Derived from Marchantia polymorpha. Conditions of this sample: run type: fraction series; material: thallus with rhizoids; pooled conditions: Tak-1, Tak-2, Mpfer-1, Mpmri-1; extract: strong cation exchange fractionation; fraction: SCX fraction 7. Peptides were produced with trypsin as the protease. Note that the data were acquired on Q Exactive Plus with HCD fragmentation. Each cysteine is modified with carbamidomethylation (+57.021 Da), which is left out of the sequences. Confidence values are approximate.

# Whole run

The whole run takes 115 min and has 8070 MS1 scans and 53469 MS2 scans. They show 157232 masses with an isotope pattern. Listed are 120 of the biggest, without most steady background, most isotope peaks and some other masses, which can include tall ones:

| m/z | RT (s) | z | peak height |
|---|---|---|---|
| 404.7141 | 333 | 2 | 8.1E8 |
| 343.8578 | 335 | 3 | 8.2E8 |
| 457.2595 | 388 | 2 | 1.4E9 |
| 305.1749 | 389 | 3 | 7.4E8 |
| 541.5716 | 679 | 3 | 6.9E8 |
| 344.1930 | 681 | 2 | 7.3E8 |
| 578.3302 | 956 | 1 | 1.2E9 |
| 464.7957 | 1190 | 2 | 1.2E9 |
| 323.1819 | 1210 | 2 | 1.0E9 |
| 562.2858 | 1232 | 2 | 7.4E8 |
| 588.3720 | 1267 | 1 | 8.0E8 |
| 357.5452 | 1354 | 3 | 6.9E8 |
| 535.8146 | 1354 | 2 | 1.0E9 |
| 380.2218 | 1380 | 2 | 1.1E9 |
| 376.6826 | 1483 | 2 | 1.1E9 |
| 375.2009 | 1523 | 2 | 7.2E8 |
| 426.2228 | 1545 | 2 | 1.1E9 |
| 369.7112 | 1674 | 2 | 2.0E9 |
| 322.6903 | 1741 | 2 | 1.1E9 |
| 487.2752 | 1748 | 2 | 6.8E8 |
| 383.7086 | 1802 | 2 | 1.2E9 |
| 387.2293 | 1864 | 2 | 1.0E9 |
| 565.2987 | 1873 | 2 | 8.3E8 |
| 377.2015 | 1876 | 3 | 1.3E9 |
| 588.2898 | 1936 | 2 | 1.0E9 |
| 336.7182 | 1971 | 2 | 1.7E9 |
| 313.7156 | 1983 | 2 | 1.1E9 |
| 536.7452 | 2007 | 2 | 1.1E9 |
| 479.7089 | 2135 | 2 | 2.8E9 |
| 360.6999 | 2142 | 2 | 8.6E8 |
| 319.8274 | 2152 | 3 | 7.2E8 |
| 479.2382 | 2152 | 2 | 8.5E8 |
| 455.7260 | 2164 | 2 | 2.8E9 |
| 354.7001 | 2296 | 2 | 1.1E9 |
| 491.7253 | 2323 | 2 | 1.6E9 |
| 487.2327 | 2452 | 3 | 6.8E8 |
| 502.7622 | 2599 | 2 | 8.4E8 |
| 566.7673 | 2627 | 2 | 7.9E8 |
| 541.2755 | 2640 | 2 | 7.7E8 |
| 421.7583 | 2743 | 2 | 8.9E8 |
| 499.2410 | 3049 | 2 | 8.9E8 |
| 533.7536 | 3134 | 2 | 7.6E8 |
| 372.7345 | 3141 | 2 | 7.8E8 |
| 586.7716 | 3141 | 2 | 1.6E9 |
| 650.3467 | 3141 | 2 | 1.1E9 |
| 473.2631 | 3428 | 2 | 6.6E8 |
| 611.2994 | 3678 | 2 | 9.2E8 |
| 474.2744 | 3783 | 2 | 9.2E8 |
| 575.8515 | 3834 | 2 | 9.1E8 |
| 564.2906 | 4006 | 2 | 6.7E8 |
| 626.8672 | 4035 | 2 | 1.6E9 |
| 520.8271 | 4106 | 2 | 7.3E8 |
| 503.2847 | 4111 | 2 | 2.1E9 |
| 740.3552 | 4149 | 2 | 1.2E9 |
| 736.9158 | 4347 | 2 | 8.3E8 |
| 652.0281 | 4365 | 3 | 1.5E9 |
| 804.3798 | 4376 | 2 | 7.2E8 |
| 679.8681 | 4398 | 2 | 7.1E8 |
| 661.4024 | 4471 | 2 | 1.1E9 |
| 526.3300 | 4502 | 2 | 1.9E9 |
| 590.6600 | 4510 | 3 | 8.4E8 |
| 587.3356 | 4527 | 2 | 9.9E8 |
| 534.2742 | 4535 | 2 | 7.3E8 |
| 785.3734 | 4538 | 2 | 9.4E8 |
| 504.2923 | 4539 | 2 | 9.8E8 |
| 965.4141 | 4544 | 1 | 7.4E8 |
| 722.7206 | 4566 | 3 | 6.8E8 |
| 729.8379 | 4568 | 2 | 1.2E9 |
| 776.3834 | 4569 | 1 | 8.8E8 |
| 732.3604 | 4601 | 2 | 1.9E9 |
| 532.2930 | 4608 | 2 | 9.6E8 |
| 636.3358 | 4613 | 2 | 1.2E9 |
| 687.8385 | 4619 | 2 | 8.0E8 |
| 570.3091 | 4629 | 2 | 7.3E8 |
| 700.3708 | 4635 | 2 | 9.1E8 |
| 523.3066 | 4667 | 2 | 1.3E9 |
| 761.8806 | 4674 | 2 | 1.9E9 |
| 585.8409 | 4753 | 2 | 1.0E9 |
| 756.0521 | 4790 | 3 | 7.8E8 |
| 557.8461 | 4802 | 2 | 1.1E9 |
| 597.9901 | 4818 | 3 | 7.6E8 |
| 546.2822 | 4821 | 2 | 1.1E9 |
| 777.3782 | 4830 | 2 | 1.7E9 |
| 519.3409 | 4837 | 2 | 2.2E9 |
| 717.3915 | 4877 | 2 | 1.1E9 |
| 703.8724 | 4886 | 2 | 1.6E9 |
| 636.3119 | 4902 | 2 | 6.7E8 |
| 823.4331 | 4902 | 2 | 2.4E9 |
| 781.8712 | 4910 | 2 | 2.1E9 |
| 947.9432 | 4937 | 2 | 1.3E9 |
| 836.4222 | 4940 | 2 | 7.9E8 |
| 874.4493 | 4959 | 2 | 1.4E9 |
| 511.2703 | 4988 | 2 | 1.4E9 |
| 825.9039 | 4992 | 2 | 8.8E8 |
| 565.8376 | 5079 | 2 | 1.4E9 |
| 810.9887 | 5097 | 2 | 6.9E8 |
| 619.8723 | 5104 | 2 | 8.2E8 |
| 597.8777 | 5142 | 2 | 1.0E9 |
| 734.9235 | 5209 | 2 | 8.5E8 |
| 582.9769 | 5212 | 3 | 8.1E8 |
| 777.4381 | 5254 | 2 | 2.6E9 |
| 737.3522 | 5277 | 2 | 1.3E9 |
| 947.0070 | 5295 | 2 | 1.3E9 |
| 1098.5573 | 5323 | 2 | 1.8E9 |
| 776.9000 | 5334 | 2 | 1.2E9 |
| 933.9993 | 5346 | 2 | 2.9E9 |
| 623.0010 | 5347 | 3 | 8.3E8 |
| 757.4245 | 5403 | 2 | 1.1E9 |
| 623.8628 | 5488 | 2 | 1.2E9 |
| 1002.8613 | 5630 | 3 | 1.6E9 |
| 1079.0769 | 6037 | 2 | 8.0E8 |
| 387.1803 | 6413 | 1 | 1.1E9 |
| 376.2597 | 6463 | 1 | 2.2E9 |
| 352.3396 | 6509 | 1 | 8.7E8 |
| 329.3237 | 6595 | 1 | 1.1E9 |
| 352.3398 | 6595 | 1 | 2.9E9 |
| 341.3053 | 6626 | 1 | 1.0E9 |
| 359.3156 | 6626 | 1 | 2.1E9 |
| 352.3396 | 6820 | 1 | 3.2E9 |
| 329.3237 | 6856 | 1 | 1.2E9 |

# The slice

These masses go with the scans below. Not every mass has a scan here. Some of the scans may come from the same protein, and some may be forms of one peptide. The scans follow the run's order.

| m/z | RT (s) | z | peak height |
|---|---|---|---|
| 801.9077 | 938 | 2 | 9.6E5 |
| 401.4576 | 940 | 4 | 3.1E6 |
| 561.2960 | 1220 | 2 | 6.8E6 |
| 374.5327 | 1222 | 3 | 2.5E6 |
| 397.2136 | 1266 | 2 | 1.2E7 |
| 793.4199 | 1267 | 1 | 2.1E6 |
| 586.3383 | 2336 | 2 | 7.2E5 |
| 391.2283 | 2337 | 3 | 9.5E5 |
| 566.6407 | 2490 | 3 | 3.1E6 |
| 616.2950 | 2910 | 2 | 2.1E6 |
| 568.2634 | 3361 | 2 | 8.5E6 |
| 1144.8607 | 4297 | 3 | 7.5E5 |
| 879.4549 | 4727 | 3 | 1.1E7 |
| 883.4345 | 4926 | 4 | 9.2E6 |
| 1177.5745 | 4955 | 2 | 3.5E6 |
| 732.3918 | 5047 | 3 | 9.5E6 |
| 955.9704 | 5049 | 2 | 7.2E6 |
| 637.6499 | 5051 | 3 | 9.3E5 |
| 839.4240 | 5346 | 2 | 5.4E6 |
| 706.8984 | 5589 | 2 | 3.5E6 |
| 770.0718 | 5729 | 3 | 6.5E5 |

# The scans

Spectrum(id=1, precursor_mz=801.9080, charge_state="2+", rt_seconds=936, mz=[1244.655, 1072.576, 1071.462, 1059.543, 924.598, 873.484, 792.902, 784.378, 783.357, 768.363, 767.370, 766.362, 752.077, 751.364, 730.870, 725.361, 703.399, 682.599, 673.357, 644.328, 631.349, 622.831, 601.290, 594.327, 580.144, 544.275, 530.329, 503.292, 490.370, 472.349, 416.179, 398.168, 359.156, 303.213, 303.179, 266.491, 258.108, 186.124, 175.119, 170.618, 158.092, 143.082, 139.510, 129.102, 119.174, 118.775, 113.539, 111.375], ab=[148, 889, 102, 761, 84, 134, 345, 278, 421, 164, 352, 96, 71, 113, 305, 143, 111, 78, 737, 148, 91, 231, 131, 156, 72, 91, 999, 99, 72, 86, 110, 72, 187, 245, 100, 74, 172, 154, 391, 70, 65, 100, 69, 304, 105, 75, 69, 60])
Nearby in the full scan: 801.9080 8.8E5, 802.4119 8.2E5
Candidates: {"AADTGKGEELQAEKR": 0.99}
Source protein: Uncharacterized protein (Mp_1g17980, A0AAF6ARE0)
Explained peaks: 175.119 is y1 +R, 303.213 is y2 +K, 503.292 is y4 +AE, 631.349 is y5 +Q, 873.484 is y7 +EL, 1059.543 is y9 +GE, 594.327 is y10^2+ +K, 1244.655 is y11 +G, 622.831 is y11^2+, 673.357 is y12^2+ +T, 730.870 is y13^2+ +D, 143.082 is b2 +AA, 258.108 is b3 +D, 359.156 is b4 +T, 416.179 is b5 +G, 544.275 is b6 +K, 601.290 is b7 +G, 158.092 is y1-NH3, 398.168 is b5-H2O, 792.902 is precursor-H2O^2+, 186.124 is GK internal

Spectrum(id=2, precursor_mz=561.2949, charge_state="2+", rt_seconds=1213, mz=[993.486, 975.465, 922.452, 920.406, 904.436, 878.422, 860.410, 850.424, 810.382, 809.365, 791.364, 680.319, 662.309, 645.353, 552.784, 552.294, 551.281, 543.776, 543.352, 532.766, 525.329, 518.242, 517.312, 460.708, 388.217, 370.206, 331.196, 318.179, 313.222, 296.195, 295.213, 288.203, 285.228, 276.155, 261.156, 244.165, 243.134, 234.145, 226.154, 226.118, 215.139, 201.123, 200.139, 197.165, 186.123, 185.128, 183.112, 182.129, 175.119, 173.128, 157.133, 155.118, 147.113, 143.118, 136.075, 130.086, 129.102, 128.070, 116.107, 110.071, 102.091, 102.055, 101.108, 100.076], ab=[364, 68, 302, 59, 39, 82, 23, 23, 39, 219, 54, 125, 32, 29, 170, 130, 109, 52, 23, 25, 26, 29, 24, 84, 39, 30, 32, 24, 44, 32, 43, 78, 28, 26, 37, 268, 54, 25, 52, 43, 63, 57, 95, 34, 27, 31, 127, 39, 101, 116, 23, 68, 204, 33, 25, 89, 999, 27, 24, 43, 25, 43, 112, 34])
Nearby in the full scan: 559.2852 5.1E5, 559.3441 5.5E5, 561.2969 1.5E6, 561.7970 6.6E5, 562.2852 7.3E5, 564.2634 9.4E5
Candidates: {"KAIEEYGSPK": 0.99}
Source protein: Starch synthase, chloroplastic/amyloplastic (AXG93_1864s1130, A0A176WRS2)
Explained peaks: 147.113 is y1 +K, 244.165 is y2 +P, 331.196 is y3 +S, 388.217 is y4 +G, 551.281 is y5 +Y, 680.319 is y6 +E, 809.365 is y7 +E, 922.452 is y8 +I, 993.486 is y9 +A, 200.139 is b2 +KA, 313.222 is b3 +I, 878.422 is b8, 129.102 is y1-H2O, 130.086 is y1-NH3, 226.154 is y2-H2O, 370.206 is y4-H2O, 662.309 is y6-H2O, 904.436 is y8-H2O, 182.129 is b2-H2O, 183.112 is b2-NH3, 295.213 is b3-H2O, 296.195 is b3-NH3, 860.410 is b8-H2O, 101.108 is a1, 285.228 is a3, 850.424 is a8, 552.294 is precursor-H2O^2+, 552.784 is precursor-NH3^2+, 157.133 is AI-CO internal, 185.128 is AI internal, 215.139 is IE-CO internal, 243.134 is IE internal, 102.055 is imm. E, 136.075 is imm. Y

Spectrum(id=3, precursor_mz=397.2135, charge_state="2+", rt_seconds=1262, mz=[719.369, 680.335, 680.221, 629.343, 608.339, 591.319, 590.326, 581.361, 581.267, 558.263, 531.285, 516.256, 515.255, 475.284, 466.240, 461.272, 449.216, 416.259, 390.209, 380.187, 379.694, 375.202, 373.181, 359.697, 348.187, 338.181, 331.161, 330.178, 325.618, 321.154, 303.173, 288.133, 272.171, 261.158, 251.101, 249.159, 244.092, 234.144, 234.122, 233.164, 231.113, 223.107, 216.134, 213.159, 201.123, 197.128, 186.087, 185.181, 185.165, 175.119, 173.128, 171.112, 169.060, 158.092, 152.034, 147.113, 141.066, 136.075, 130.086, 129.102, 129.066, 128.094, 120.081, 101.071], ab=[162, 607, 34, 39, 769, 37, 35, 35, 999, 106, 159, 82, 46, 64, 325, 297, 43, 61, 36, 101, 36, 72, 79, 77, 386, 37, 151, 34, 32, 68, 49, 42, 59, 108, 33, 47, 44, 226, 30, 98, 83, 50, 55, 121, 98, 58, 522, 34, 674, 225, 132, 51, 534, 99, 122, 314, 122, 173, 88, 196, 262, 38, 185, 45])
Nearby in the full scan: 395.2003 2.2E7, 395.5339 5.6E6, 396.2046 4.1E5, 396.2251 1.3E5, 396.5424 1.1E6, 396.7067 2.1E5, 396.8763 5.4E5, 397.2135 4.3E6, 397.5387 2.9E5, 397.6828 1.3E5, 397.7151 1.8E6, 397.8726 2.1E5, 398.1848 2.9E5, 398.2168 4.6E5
Candidates: {"GQFLNSK": 0.95}
Source protein: Starch synthase, chloroplastic/amyloplastic (AXG93_1864s1130, A0A176WRS2)
Explained peaks: 147.113 is y1 +K, 234.144 is y2 +S, 348.187 is y3 +N, 461.272 is y4 +L, 608.339 is y5 +F, 186.087 is b2 +GQ, 129.102 is y1-H2O, 130.086 is y1-NH3, 216.134 is y2-H2O, 330.178 is y3-H2O, 331.161 is y3-NH3, 590.326 is y5-H2O, 719.369 is y6-NH3, 359.697 is y6-H2O^2+, 169.060 is b2-NH3, 158.092 is a2, 375.202 is FLN internal, 101.071 is imm. Q, 120.081 is imm. F

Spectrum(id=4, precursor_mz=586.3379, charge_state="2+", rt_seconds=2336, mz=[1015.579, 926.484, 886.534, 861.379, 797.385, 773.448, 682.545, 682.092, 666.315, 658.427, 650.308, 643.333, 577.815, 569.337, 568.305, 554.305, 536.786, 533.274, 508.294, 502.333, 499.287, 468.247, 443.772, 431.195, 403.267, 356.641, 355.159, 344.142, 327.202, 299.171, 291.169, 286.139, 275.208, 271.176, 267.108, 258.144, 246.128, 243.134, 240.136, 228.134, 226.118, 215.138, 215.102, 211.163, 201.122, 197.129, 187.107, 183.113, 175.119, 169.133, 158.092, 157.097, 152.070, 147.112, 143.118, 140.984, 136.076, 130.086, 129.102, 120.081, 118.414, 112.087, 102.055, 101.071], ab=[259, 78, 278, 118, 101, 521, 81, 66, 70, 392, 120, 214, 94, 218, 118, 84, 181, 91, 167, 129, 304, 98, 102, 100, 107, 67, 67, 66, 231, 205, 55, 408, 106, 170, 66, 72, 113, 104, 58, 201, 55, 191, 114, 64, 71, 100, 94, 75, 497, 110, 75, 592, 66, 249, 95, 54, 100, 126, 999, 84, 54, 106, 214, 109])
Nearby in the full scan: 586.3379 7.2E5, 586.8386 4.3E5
Candidates: {"GVELDGVVQKK": 0.99}
Source protein: Starch synthase, chloroplastic/amyloplastic (AXG93_1864s1130, A0A176WRS2)
Explained peaks: 147.112 is y1 +K, 275.208 is y2 +K, 403.267 is y3 +Q, 502.333 is y4 +V, 658.427 is y6 +GV, 773.448 is y7 +D, 886.534 is y8 +L, 443.772 is y8^2+, 1015.579 is y9 +E, 508.294 is y9^2+, 157.097 is b2 +GV, 286.139 is b3 +E, 130.086 is y1-NH3, 499.287 is y9-H2O^2+, 129.102 is a2, 258.144 is a3, 215.138 is EL-CO internal, 228.134 is VQ internal, 243.134 is EL internal, 327.202 is VVQ internal, 101.071 is imm. Q, 102.055 is imm. E

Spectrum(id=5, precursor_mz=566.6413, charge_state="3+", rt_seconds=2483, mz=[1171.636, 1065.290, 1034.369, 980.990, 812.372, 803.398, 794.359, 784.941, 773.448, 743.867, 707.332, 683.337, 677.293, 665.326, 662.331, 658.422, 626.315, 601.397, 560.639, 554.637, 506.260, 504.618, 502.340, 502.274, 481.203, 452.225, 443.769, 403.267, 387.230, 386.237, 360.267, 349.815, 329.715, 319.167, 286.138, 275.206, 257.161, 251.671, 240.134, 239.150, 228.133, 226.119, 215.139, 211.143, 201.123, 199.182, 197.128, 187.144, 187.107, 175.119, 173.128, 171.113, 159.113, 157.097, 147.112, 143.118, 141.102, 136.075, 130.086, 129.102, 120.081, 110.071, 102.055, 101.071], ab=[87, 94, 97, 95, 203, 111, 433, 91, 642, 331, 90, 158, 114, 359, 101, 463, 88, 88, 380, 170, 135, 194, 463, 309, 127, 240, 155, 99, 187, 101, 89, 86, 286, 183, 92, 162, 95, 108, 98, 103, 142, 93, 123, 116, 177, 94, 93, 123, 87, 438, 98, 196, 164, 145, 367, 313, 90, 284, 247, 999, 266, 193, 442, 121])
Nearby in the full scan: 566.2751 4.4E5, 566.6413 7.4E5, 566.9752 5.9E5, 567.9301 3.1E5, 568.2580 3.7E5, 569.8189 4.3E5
Against scan 4, this peptide measures about 526.24 Da heavier. The peaks in common include scan 4's y1, y2, y3, y4, y6, y7 and y8^2+. Moved by the same mass: scan 4's b2 to 683.337 (b7 here), b3 to 812.372 (b8 here).
Candidates: {"EGPDKGVELDGVVQKK": 0.99}
Source protein: Starch synthase, chloroplastic/amyloplastic (AXG93_1864s1130, A0A176WRS2)
Explained peaks: 147.112 is y1 +K, 275.206 is y2 +K, 403.267 is y3 +Q, 502.340 is y4 +V, 251.671 is y4^2+, 601.397 is y5 +V, 658.422 is y6 +G, 329.715 is y6^2+, 773.448 is y7 +D, 387.230 is y7^2+, 443.769 is y8^2+ +L, 504.618 is y14^3+, 784.941 is y15^2+ +G, 683.337 is b7, 812.372 is b8 +E, 129.102 is y1-H2O, 130.086 is y1-NH3, 386.237 is y3-NH3, 665.326 is b7-H2O, 794.359 is b8-H2O, 102.055 is a1, 560.639 is precursor-H2O^3+, 157.097 is GV internal, 228.133 is VQ internal, 257.161 is QK internal, 286.138 is GVE internal, 626.315 is PDKGVE internal, 101.071 is imm. Q

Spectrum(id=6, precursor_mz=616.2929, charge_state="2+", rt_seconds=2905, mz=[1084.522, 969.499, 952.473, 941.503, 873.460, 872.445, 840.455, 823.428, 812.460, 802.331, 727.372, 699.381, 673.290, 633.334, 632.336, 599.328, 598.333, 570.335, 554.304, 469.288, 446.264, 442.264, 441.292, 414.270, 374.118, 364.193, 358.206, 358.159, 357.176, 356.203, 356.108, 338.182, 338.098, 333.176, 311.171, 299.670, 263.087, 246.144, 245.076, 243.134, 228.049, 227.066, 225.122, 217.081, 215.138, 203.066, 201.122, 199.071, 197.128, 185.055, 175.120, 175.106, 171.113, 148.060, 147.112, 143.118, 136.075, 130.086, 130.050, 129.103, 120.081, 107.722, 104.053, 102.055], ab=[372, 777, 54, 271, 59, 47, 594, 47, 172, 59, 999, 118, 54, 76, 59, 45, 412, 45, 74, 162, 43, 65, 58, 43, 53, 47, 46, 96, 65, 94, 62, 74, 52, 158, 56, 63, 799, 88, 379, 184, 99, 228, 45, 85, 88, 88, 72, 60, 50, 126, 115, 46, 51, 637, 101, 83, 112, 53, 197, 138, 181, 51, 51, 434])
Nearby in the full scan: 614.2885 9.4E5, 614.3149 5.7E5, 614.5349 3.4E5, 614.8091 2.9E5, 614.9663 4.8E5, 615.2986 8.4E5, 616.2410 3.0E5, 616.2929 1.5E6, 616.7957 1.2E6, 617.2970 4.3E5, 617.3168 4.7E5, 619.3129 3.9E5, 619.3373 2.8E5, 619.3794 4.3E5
Candidates: {"RAQLEELEDE": 0.99}
Source protein: Uncharacterized protein (AXG93_2841s1000, A0A176WR28)
Explained peaks: 148.060 is y1 +E, 263.087 is y2 +D, 356.203 is b3 +RAQ, 469.288 is b4 +L, 598.333 is b5 +E, 299.670 is b5^2+, 727.372 is b6 +E, 364.193 is b6^2+, 840.455 is b7 +L, 969.499 is b8 +E, 1084.522 is b9 +D, 130.050 is y1-H2O, 245.076 is y2-H2O, 374.118 is y3-H2O, 823.428 is b7-NH3, 952.473 is b8-NH3, 441.292 is a4, 570.335 is a5, 699.381 is a6, 812.460 is a7, 941.503 is a8, 215.138 is LE-CO internal, 225.122 is LE-H2O internal, 243.134 is LE internal, 358.159 is LED internal, 102.055 is imm. E

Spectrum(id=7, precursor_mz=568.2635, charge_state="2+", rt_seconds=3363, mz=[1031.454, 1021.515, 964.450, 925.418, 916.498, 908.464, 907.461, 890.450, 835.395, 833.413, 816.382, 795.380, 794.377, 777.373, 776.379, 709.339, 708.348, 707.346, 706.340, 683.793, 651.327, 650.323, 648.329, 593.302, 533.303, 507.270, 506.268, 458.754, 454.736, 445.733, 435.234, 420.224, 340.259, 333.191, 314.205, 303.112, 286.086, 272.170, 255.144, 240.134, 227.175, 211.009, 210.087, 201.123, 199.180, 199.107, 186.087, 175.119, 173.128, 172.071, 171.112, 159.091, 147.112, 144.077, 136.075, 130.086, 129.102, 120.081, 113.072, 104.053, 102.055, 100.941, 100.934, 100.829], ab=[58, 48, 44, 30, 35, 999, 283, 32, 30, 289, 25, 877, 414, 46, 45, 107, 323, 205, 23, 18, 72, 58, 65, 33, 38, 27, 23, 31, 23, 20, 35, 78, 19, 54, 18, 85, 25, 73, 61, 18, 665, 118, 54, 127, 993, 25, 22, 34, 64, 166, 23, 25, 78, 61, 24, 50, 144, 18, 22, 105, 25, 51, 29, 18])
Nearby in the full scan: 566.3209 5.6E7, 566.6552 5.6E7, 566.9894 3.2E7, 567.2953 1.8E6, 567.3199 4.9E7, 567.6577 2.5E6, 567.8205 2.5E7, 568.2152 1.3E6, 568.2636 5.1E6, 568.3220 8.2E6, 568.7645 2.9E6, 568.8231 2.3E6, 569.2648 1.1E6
Candidates: {"NGMGQDLSWK": 0.99}
Source protein: Starch synthase, chloroplastic/amyloplastic (AXG93_1864s1130, A0A176WRS2)
Explained peaks: 147.112 is y1 +K, 333.191 is y2 +W, 420.224 is y3 +S, 533.303 is y4 +L, 648.329 is y5 +D, 776.379 is y6 +Q, 833.413 is y7 +G, 964.450 is y8 +M, 172.071 is b2 +NG, 303.112 is b3 +M, 129.102 is y1-H2O, 130.086 is y1-NH3, 816.382 is y7-NH3, 286.086 is b3-NH3, 144.077 is a2, 104.053 is imm. M, 159.091 is imm. W
Probably mixed in: LIISGGSAYPR (2+, m/z 567.32): 175.119 is y1, 227.175 is b2, 272.170 is y2, 340.259 is b3, 435.234 is y3, 506.268 is y4, 593.302 is y5, 650.323 is y6, 707.346 is y7, 794.377 is y8, 907.461 is y9

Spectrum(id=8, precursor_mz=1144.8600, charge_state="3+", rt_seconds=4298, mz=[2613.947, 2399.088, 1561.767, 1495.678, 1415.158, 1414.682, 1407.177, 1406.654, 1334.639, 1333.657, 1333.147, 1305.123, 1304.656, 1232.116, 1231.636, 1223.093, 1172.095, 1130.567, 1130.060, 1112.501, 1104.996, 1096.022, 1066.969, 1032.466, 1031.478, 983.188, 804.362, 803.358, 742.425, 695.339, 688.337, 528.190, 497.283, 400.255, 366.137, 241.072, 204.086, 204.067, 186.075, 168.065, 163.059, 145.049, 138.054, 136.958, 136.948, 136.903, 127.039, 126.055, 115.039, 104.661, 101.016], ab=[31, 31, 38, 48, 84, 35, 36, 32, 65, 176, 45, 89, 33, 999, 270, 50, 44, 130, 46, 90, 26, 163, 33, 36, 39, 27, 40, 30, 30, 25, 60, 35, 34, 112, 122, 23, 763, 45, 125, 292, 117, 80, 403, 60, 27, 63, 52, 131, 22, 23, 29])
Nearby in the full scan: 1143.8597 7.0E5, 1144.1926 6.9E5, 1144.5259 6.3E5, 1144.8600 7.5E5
Candidates: no peptide assigned

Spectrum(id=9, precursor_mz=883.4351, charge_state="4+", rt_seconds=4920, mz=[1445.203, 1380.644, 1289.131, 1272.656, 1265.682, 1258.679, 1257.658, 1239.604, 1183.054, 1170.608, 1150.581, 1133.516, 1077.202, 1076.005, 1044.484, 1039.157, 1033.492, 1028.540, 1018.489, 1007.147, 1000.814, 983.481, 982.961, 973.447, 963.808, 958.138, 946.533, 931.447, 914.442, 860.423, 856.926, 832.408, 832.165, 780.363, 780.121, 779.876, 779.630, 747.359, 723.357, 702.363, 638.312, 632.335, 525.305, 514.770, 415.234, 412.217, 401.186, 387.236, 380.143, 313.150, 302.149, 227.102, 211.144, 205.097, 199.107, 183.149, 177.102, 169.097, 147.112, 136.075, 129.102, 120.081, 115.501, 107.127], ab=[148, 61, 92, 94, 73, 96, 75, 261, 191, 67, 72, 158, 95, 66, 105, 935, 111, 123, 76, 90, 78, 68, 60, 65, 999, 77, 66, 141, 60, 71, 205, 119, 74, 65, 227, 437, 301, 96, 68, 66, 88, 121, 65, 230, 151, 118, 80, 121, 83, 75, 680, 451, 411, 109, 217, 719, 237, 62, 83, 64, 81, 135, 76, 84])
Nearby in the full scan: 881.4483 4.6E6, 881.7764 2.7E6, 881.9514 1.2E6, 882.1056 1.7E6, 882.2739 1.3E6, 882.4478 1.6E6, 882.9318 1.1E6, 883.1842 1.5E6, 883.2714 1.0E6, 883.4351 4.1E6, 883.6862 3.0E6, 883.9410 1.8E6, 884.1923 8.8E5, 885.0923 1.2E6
Candidates: {"GFPLPEPSQVIVDDAHDSRPSDAAPALDASGAGAAK as its M+1 isotope": 0.98}
Source protein: Uncharacterized protein (Mp_1g17980, A0AAF6ARE0)
Explained peaks: 147.112 is y1 +K, 632.335 is y8, 747.359 is y9 +D, 1028.540 is y12 +PAL, 514.770 is y12^2+, 1170.608 is y14 +AA, 856.926 is y19^2+, 914.442 is y20^2+ +D, 982.961 is y21^2+ +H, 1018.489 is y22^2+ +A, 1076.005 is y23^2+ +D, 1133.516 is y24^2+ +D, 1183.054 is y25^2+ +V, 1239.604 is y26^2+ +I, 1289.131 is y27^2+ +V, 931.447 is y29^3+ +SQ, 1445.203 is y30^2+ +P, 963.808 is y30^3+, 1039.157 is y32^3+ +PE, 832.165 is y34^4+ +PL, 205.097 is b2 +GF, 302.149 is b3 +P, 415.234 is b4 +L, 129.102 is y1-H2O, 177.102 is a2, 387.236 is a4, 169.097 is AP internal, 183.149 is PL-CO internal, 199.107 is PE-CO internal, 211.144 is PL internal, 227.102 is PE internal, 313.150 is PSQ internal, 412.217 is PSQV internal, 525.305 is PSQVI internal, 638.312 is PEPSQV internal, 120.081 is imm. F, 832.408 is y34^4+ 13C

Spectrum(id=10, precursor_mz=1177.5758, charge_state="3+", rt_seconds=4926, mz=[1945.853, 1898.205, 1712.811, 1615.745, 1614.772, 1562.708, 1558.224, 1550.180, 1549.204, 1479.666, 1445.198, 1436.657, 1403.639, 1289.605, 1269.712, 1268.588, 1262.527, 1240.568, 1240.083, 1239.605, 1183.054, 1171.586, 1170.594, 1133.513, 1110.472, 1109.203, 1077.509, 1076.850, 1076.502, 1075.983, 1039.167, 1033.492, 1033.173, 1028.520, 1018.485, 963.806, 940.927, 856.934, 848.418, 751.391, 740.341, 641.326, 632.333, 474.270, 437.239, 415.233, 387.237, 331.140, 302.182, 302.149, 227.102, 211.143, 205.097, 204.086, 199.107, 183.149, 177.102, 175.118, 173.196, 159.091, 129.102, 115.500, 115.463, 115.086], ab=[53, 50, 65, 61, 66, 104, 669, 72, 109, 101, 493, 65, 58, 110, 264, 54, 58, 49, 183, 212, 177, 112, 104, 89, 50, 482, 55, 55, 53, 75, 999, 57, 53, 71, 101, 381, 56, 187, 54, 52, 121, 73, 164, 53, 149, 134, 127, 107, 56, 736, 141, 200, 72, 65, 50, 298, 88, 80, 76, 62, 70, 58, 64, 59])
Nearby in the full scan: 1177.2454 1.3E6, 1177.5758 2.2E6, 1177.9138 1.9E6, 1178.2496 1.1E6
Candidates: {"GFPLPEPSQVIVDDAHDSRPSDAAPALDASGAGAAK as its M+1 isotope": 0.90}
Source protein: Uncharacterized protein (Mp_1g17980, A0AAF6ARE0)
Explained peaks: 474.270 is y6, 632.333 is y8 +AS, 1028.520 is y12, 1170.594 is y14 +AA, 856.934 is y19^2+, 1018.485 is y22^2+ +AHD, 1133.513 is y24^2+ +DD, 1183.054 is y25^2+ +V, 1239.605 is y26^2+ +I, 1445.198 is y30^2+, 1558.224 is y32^2+ +PE, 1614.772 is y33^2+ +L, 1109.203 is y34^3+ +P, 205.097 is b2 +GF, 302.149 is b3 +P, 415.233 is b4 +L, 641.326 is b6 +PE, 129.102 is y1-H2O, 1268.588 is y15-NH3, 848.418 is y19-NH3^2+, 177.102 is a2, 387.237 is a4, 1171.586 is precursor-NH3^3+, 183.149 is PL-CO internal, 199.107 is PE-CO internal, 211.143 is PL internal, 227.102 is PE internal, 437.239 is PLPE internal

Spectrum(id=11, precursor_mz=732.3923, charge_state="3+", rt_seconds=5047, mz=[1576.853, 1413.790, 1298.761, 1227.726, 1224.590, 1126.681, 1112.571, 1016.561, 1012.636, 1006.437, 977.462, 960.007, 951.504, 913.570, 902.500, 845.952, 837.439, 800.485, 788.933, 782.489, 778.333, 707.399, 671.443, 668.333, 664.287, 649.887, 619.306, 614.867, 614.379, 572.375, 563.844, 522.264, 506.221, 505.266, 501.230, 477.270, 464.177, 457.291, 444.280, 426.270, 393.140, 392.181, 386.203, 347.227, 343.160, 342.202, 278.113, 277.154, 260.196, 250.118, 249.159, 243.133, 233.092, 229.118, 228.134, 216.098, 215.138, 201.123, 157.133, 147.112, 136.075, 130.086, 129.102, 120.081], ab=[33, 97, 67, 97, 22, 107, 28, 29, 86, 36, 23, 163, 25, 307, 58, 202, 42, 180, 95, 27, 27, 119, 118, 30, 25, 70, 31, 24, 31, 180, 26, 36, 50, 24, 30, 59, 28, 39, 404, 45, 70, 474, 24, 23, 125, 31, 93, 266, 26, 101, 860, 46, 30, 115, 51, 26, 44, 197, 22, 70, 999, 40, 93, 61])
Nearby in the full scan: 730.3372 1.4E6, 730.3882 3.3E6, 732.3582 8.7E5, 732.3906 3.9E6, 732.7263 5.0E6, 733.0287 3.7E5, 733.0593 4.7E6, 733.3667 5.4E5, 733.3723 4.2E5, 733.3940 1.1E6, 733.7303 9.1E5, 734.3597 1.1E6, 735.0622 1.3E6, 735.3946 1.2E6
Candidates: {"YLDINYDATNVLEVKPSLK": 0.99}
Source protein: Starch synthase, chloroplastic/amyloplastic (AXG93_1864s1130, A0A176WRS2)
Explained peaks: 147.112 is y1 +K, 260.196 is y2 +L, 347.227 is y3 +S, 444.280 is y4 +P, 572.375 is y5 +K, 671.443 is y6 +V, 800.485 is y7 +E, 913.570 is y8 +L, 457.291 is y8^2+, 1012.636 is y9 +V, 1126.681 is y10 +N, 563.844 is y10^2+, 1227.726 is y11 +T, 1298.761 is y12 +A, 649.887 is y12^2+, 1413.790 is y13 +D, 707.399 is y13^2+, 1576.853 is y14 +Y, 788.933 is y14^2+, 845.952 is y15^2+ +N, 902.500 is y16^2+ +I, 960.007 is y17^2+ +D, 277.154 is b2 +YL, 392.181 is b3 +D, 505.266 is b4 +I, 619.306 is b5 +N, 129.102 is y1-H2O, 130.086 is y1-NH3, 426.270 is y4-H2O, 837.439 is y15-NH3^2+, 249.159 is a2, 477.270 is a4, 201.123 is SL internal, 215.138 is LE-CO internal, 216.098 is TN internal, 228.134 is IN internal, 229.118 is LD internal, 243.133 is LE internal, 250.118 is NY-CO internal, 278.113 is NY internal, 342.202 is LDI internal, 343.160 is DIN internal, 386.203 is ATNV internal, 393.140 is NYD internal, 464.177 is NYDA internal, 506.221 is DINY internal, 136.075 is imm. Y

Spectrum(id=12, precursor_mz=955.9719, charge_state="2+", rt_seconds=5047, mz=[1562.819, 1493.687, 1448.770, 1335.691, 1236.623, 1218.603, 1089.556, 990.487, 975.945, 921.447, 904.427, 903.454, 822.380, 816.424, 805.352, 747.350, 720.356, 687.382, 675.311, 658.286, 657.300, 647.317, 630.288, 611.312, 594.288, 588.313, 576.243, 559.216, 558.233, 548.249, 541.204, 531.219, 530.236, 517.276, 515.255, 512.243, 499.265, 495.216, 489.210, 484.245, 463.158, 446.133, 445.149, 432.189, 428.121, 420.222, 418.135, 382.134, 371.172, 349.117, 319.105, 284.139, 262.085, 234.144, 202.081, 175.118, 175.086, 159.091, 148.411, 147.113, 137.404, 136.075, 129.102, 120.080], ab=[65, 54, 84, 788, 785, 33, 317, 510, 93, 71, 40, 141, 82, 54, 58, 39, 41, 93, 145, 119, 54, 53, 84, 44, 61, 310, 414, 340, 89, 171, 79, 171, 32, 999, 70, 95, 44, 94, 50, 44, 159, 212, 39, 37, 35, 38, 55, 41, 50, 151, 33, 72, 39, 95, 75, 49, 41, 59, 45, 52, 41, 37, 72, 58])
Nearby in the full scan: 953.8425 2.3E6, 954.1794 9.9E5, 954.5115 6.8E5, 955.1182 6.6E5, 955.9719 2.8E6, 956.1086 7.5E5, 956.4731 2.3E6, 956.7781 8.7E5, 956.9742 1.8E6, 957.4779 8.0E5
Candidates: {"SGGM(ox)NIVFVSSEVAPWSK": 0.99}
Source protein: Starch synthase, chloroplastic/amyloplastic (AXG93_1864s1130, A0A176WRS2)
Explained peaks: 147.113 is y1 +K, 234.144 is y2 +S, 420.222 is y3 +W, 517.276 is y4 +P, 588.313 is y5 +A, 687.382 is y6 +V, 816.424 is y7 +E, 903.454 is y8 +S, 990.487 is y9 +S, 1089.556 is y10 +V, 1236.623 is y11 +F, 1335.691 is y12 +V, 1448.770 is y13 +I, 1562.819 is y14 +N, 202.081 is b3 +SGG, 349.117 is b4 +M(ox), 463.158 is b5 +N, 576.243 is b6 +I, 675.311 is b7 +V, 822.380 is b8 +F, 921.447 is b9 +V, 129.102 is y1-H2O, 499.265 is y4-H2O, 1218.603 is y11-H2O, 445.149 is b5-H2O, 446.133 is b5-NH3, 512.243 is b6-CH4SO, 558.233 is b6-H2O, 559.216 is b6-NH3, 611.312 is b7-CH4SO, 657.300 is b7-H2O, 658.286 is b7-NH3, 805.352 is b8-NH3, 904.427 is b9-NH3, 548.249 is a6, 647.317 is a7, 262.085 is M(ox)N internal, 284.139 is PW internal, 319.105 is GM(ox)N internal, 371.172 is PWS internal, 432.189 is GM(ox)NI internal, 120.080 is imm. F, 159.091 is imm. W

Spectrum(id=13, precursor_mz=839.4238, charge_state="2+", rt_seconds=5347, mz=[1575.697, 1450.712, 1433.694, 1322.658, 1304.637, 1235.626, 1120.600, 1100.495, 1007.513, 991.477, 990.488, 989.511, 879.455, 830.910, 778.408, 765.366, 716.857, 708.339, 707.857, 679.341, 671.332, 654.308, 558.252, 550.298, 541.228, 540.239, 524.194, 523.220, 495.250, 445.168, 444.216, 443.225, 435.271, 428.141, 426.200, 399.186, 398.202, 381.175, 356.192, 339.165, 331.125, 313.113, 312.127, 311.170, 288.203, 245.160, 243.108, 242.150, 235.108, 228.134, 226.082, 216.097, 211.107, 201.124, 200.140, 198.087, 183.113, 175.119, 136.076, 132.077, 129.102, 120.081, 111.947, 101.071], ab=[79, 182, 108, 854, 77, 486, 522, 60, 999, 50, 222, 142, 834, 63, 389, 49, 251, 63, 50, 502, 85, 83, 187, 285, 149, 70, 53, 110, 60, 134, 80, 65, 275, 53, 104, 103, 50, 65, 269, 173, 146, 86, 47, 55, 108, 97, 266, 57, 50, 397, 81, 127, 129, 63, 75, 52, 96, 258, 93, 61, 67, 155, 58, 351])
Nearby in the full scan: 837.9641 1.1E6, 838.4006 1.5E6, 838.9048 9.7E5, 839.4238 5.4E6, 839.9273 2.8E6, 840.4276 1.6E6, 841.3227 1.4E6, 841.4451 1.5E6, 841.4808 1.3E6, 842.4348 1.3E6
Candidates: {"LNQSDIQTVEDFLR": 0.99}
Source protein: Uncharacterized protein (AXG93_2841s1000, A0A176WR28)
Explained peaks: 175.119 is y1 +R, 288.203 is y2 +L, 435.271 is y3 +F, 550.298 is y4 +D, 679.341 is y5 +E, 778.408 is y6 +V, 879.455 is y7 +T, 1007.513 is y8 +Q, 1120.600 is y9 +I, 1235.626 is y10 +D, 1322.658 is y11 +S, 1450.712 is y12 +Q, 228.134 is b2 +LN, 356.192 is b3 +Q, 443.225 is b4 +S, 558.252 is b5 +D, 671.332 is b6 +I, 989.511 is y8-H2O, 990.488 is y8-NH3, 495.250 is y8-H2O^2+, 1304.637 is y11-H2O, 1433.694 is y12-NH3, 716.857 is y12-H2O^2+, 211.107 is b2-NH3, 339.165 is b3-NH3, 426.200 is b4-NH3, 540.239 is b5-H2O, 541.228 is b5-NH3, 654.308 is b6-NH3, 200.140 is a2, 830.910 is precursor-NH3^2+, 183.113 is TV-H2O internal, 198.087 is QS-H2O internal, 201.124 is TV internal, 216.097 is QS internal, 242.150 is IQ internal, 243.108 is NQ internal, 313.113 is QSD-H2O internal, 331.125 is QSD internal, 445.168 is NQSD internal, 101.071 is imm. Q, 120.081 is imm. F

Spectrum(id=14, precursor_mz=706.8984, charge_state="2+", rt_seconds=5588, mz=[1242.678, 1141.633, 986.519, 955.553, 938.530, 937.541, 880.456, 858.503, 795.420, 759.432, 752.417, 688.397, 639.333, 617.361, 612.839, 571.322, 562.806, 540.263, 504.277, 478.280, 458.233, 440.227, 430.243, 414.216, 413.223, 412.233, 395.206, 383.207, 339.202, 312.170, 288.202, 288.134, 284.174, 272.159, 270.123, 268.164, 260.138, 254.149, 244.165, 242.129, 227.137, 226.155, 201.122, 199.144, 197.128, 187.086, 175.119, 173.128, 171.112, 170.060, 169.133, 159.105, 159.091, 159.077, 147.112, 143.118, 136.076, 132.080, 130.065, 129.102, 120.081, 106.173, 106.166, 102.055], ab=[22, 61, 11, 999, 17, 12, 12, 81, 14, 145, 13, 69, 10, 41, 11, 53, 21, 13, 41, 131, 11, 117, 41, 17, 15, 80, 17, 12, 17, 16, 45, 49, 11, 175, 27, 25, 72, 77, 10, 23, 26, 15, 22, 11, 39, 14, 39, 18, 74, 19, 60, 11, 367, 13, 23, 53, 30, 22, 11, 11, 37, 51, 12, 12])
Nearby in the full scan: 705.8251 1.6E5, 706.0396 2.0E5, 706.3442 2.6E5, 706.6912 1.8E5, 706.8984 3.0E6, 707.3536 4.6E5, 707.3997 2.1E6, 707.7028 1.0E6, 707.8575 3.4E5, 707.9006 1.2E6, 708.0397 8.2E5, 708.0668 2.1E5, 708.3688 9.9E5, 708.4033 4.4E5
Candidates: {"GLTWPVAALSELR": 0.99}
Source protein: Photosystem I reaction center subunit III (AXG93_3661s1310, A0A176VMU7)
Explained peaks: 175.119 is y1 +R, 288.202 is y2 +L, 504.277 is y4 +SE, 617.361 is y5 +L, 688.397 is y6 +A, 759.432 is y7 +A, 858.503 is y8 +V, 955.553 is y9 +P, 478.280 is y9^2+, 1141.633 is y10 +W, 571.322 is y10^2+, 1242.678 is y11 +T, 171.112 is b2 +GL, 272.159 is b3 +T, 458.233 is b4 +W, 937.541 is y9-H2O, 938.530 is y9-NH3, 562.806 is y10-NH3^2+, 612.839 is y11-H2O^2+, 254.149 is b3-H2O, 440.227 is b4-H2O, 143.118 is a2, 244.165 is a3, 430.243 is a4, 169.133 is PV-CO internal, 173.128 is LS-CO internal, 197.128 is PV internal, 201.122 is LS internal, 260.138 is TW-CO internal, 268.164 is PVA internal, 270.123 is TW-H2O internal, 288.134 is TW internal, 339.202 is PVAA internal, 383.207 is WPV internal, 102.055 is imm. E, 159.091 is imm. W

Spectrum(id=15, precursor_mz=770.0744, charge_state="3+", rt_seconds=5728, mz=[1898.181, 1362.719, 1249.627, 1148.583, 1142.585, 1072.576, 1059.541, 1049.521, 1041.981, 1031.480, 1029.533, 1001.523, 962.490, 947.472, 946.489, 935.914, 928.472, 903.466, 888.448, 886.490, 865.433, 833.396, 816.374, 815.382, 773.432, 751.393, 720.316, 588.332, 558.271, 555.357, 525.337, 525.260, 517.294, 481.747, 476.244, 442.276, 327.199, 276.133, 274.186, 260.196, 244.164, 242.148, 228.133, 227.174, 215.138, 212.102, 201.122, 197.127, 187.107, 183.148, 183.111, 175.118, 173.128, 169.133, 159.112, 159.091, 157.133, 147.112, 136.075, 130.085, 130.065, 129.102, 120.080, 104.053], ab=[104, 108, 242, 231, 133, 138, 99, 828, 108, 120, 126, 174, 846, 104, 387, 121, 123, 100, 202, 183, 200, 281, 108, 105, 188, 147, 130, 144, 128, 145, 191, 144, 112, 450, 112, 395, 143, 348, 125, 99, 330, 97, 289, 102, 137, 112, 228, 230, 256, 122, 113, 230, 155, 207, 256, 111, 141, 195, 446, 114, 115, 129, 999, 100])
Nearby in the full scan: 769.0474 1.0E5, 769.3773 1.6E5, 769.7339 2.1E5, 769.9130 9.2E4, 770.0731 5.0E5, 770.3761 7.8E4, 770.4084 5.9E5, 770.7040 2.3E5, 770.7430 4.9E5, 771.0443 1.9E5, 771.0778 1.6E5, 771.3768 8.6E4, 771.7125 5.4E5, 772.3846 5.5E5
Candidates: {"AGFLESDILLTVSPNYAQELK": 0.99}
Source protein: Starch synthase, chloroplastic/amyloplastic (AXG93_1864s1130, A0A176WRS2)
Explained peaks: 147.112 is y1 +K, 260.196 is y2 +L, 517.294 is y4 +QE, 588.332 is y5 +A, 751.393 is y6 +Y, 865.433 is y7 +N, 962.490 is y8 +P, 481.747 is y8^2+, 1049.521 is y9 +S, 525.260 is y9^2+, 1148.583 is y10 +V, 1249.627 is y11 +T, 1362.719 is y12 +L, 276.133 is b3 +AGF, 720.316 is b7, 833.396 is b8 +I, 946.489 is b9 +L, 129.102 is y1-H2O, 130.085 is y1-NH3, 815.382 is b8-H2O, 928.472 is b9-H2O, 159.112 is VS-CO internal, 173.128 is TV-CO internal, 183.111 is TV-H2O internal, 187.107 is VS internal, 197.127 is LT-H2O internal, 201.122 is TV internal, 212.102 is PN internal, 215.138 is LT internal, 227.174 is IL internal, 120.080 is imm. F, 136.075 is imm. Y

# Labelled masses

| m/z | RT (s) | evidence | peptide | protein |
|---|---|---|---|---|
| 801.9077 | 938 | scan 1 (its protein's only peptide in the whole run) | AADTGKGEELQAEKR | Uncharacterized protein (A0AAF6ARE0) (rests on one peptide) |
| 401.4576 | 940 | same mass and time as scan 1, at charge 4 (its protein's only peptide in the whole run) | AADTGKGEELQAEKR | Uncharacterized protein (A0AAF6ARE0) (rests on one peptide) |
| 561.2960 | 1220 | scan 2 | KAIEEYGSPK | Starch synthase, chloroplastic/amyloplastic (A0A176WRS2) |
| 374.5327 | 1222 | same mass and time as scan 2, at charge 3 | KAIEEYGSPK | Starch synthase, chloroplastic/amyloplastic (A0A176WRS2) |
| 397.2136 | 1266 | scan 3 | GQFLNSK | Starch synthase, chloroplastic/amyloplastic (A0A176WRS2) |
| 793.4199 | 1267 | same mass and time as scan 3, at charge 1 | GQFLNSK | Starch synthase, chloroplastic/amyloplastic (A0A176WRS2) |
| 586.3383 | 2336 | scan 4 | GVELDGVVQKK | Starch synthase, chloroplastic/amyloplastic (A0A176WRS2) |
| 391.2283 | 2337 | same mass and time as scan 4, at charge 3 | GVELDGVVQKK | Starch synthase, chloroplastic/amyloplastic (A0A176WRS2) |
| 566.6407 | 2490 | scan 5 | EGPDKGVELDGVVQKK | Starch synthase, chloroplastic/amyloplastic (A0A176WRS2) |
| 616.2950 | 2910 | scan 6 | RAQLEELEDE | Uncharacterized protein (A0A176WR28) |
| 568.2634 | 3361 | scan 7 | NGMGQDLSWK | Starch synthase, chloroplastic/amyloplastic (A0A176WRS2) |
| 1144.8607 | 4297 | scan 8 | unlabelled | - |
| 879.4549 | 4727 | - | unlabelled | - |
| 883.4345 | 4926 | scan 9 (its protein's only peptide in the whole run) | GFPLPEPSQVIVDDAHDSRPSDAAPALDASGAGAAK as its M+1 isotope | Uncharacterized protein (A0AAF6ARE0) (rests on one peptide) |
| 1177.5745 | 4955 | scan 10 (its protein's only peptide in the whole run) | GFPLPEPSQVIVDDAHDSRPSDAAPALDASGAGAAK as its M+1 isotope | Uncharacterized protein (A0AAF6ARE0) (rests on one peptide) |
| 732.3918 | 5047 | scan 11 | YLDINYDATNVLEVKPSLK | Starch synthase, chloroplastic/amyloplastic (A0A176WRS2) |
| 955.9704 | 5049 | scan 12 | SGGM(ox)NIVFVSSEVAPWSK | Starch synthase, chloroplastic/amyloplastic (A0A176WRS2) |
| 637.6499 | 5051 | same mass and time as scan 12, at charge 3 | SGGM(ox)NIVFVSSEVAPWSK | Starch synthase, chloroplastic/amyloplastic (A0A176WRS2) |
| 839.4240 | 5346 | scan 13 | LNQSDIQTVEDFLR | Uncharacterized protein (A0A176WR28) |
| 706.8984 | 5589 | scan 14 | GLTWPVAALSELR | Photosystem I reaction center subunit III (A0A176VMU7) |
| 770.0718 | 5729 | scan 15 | AGFLESDILLTVSPNYAQELK | Starch synthase, chloroplastic/amyloplastic (A0A176WRS2) |

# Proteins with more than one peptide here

- Scans 1, 9 and 10: 2 peptides of Uncharacterized protein (Mp_1g17980, A0AAF6ARE0). These scans cover residues 223-258 and 408-422 of its 424 residues.
- Scans 2, 3, 4, 5, 7, 11, 12 and 15: 8 peptides of Starch synthase, chloroplastic/amyloplastic (AXG93_1864s1130, A0A176WRS2). These scans cover residues 87-104, 259-265, 317-353, 374-392, 554-563 and 570-579 of its 617 residues.
- Scans 6 and 13: 2 peptides of Uncharacterized protein (AXG93_2841s1000, A0A176WR28). These scans cover residues 269-282 and 737-746 of its 746 residues.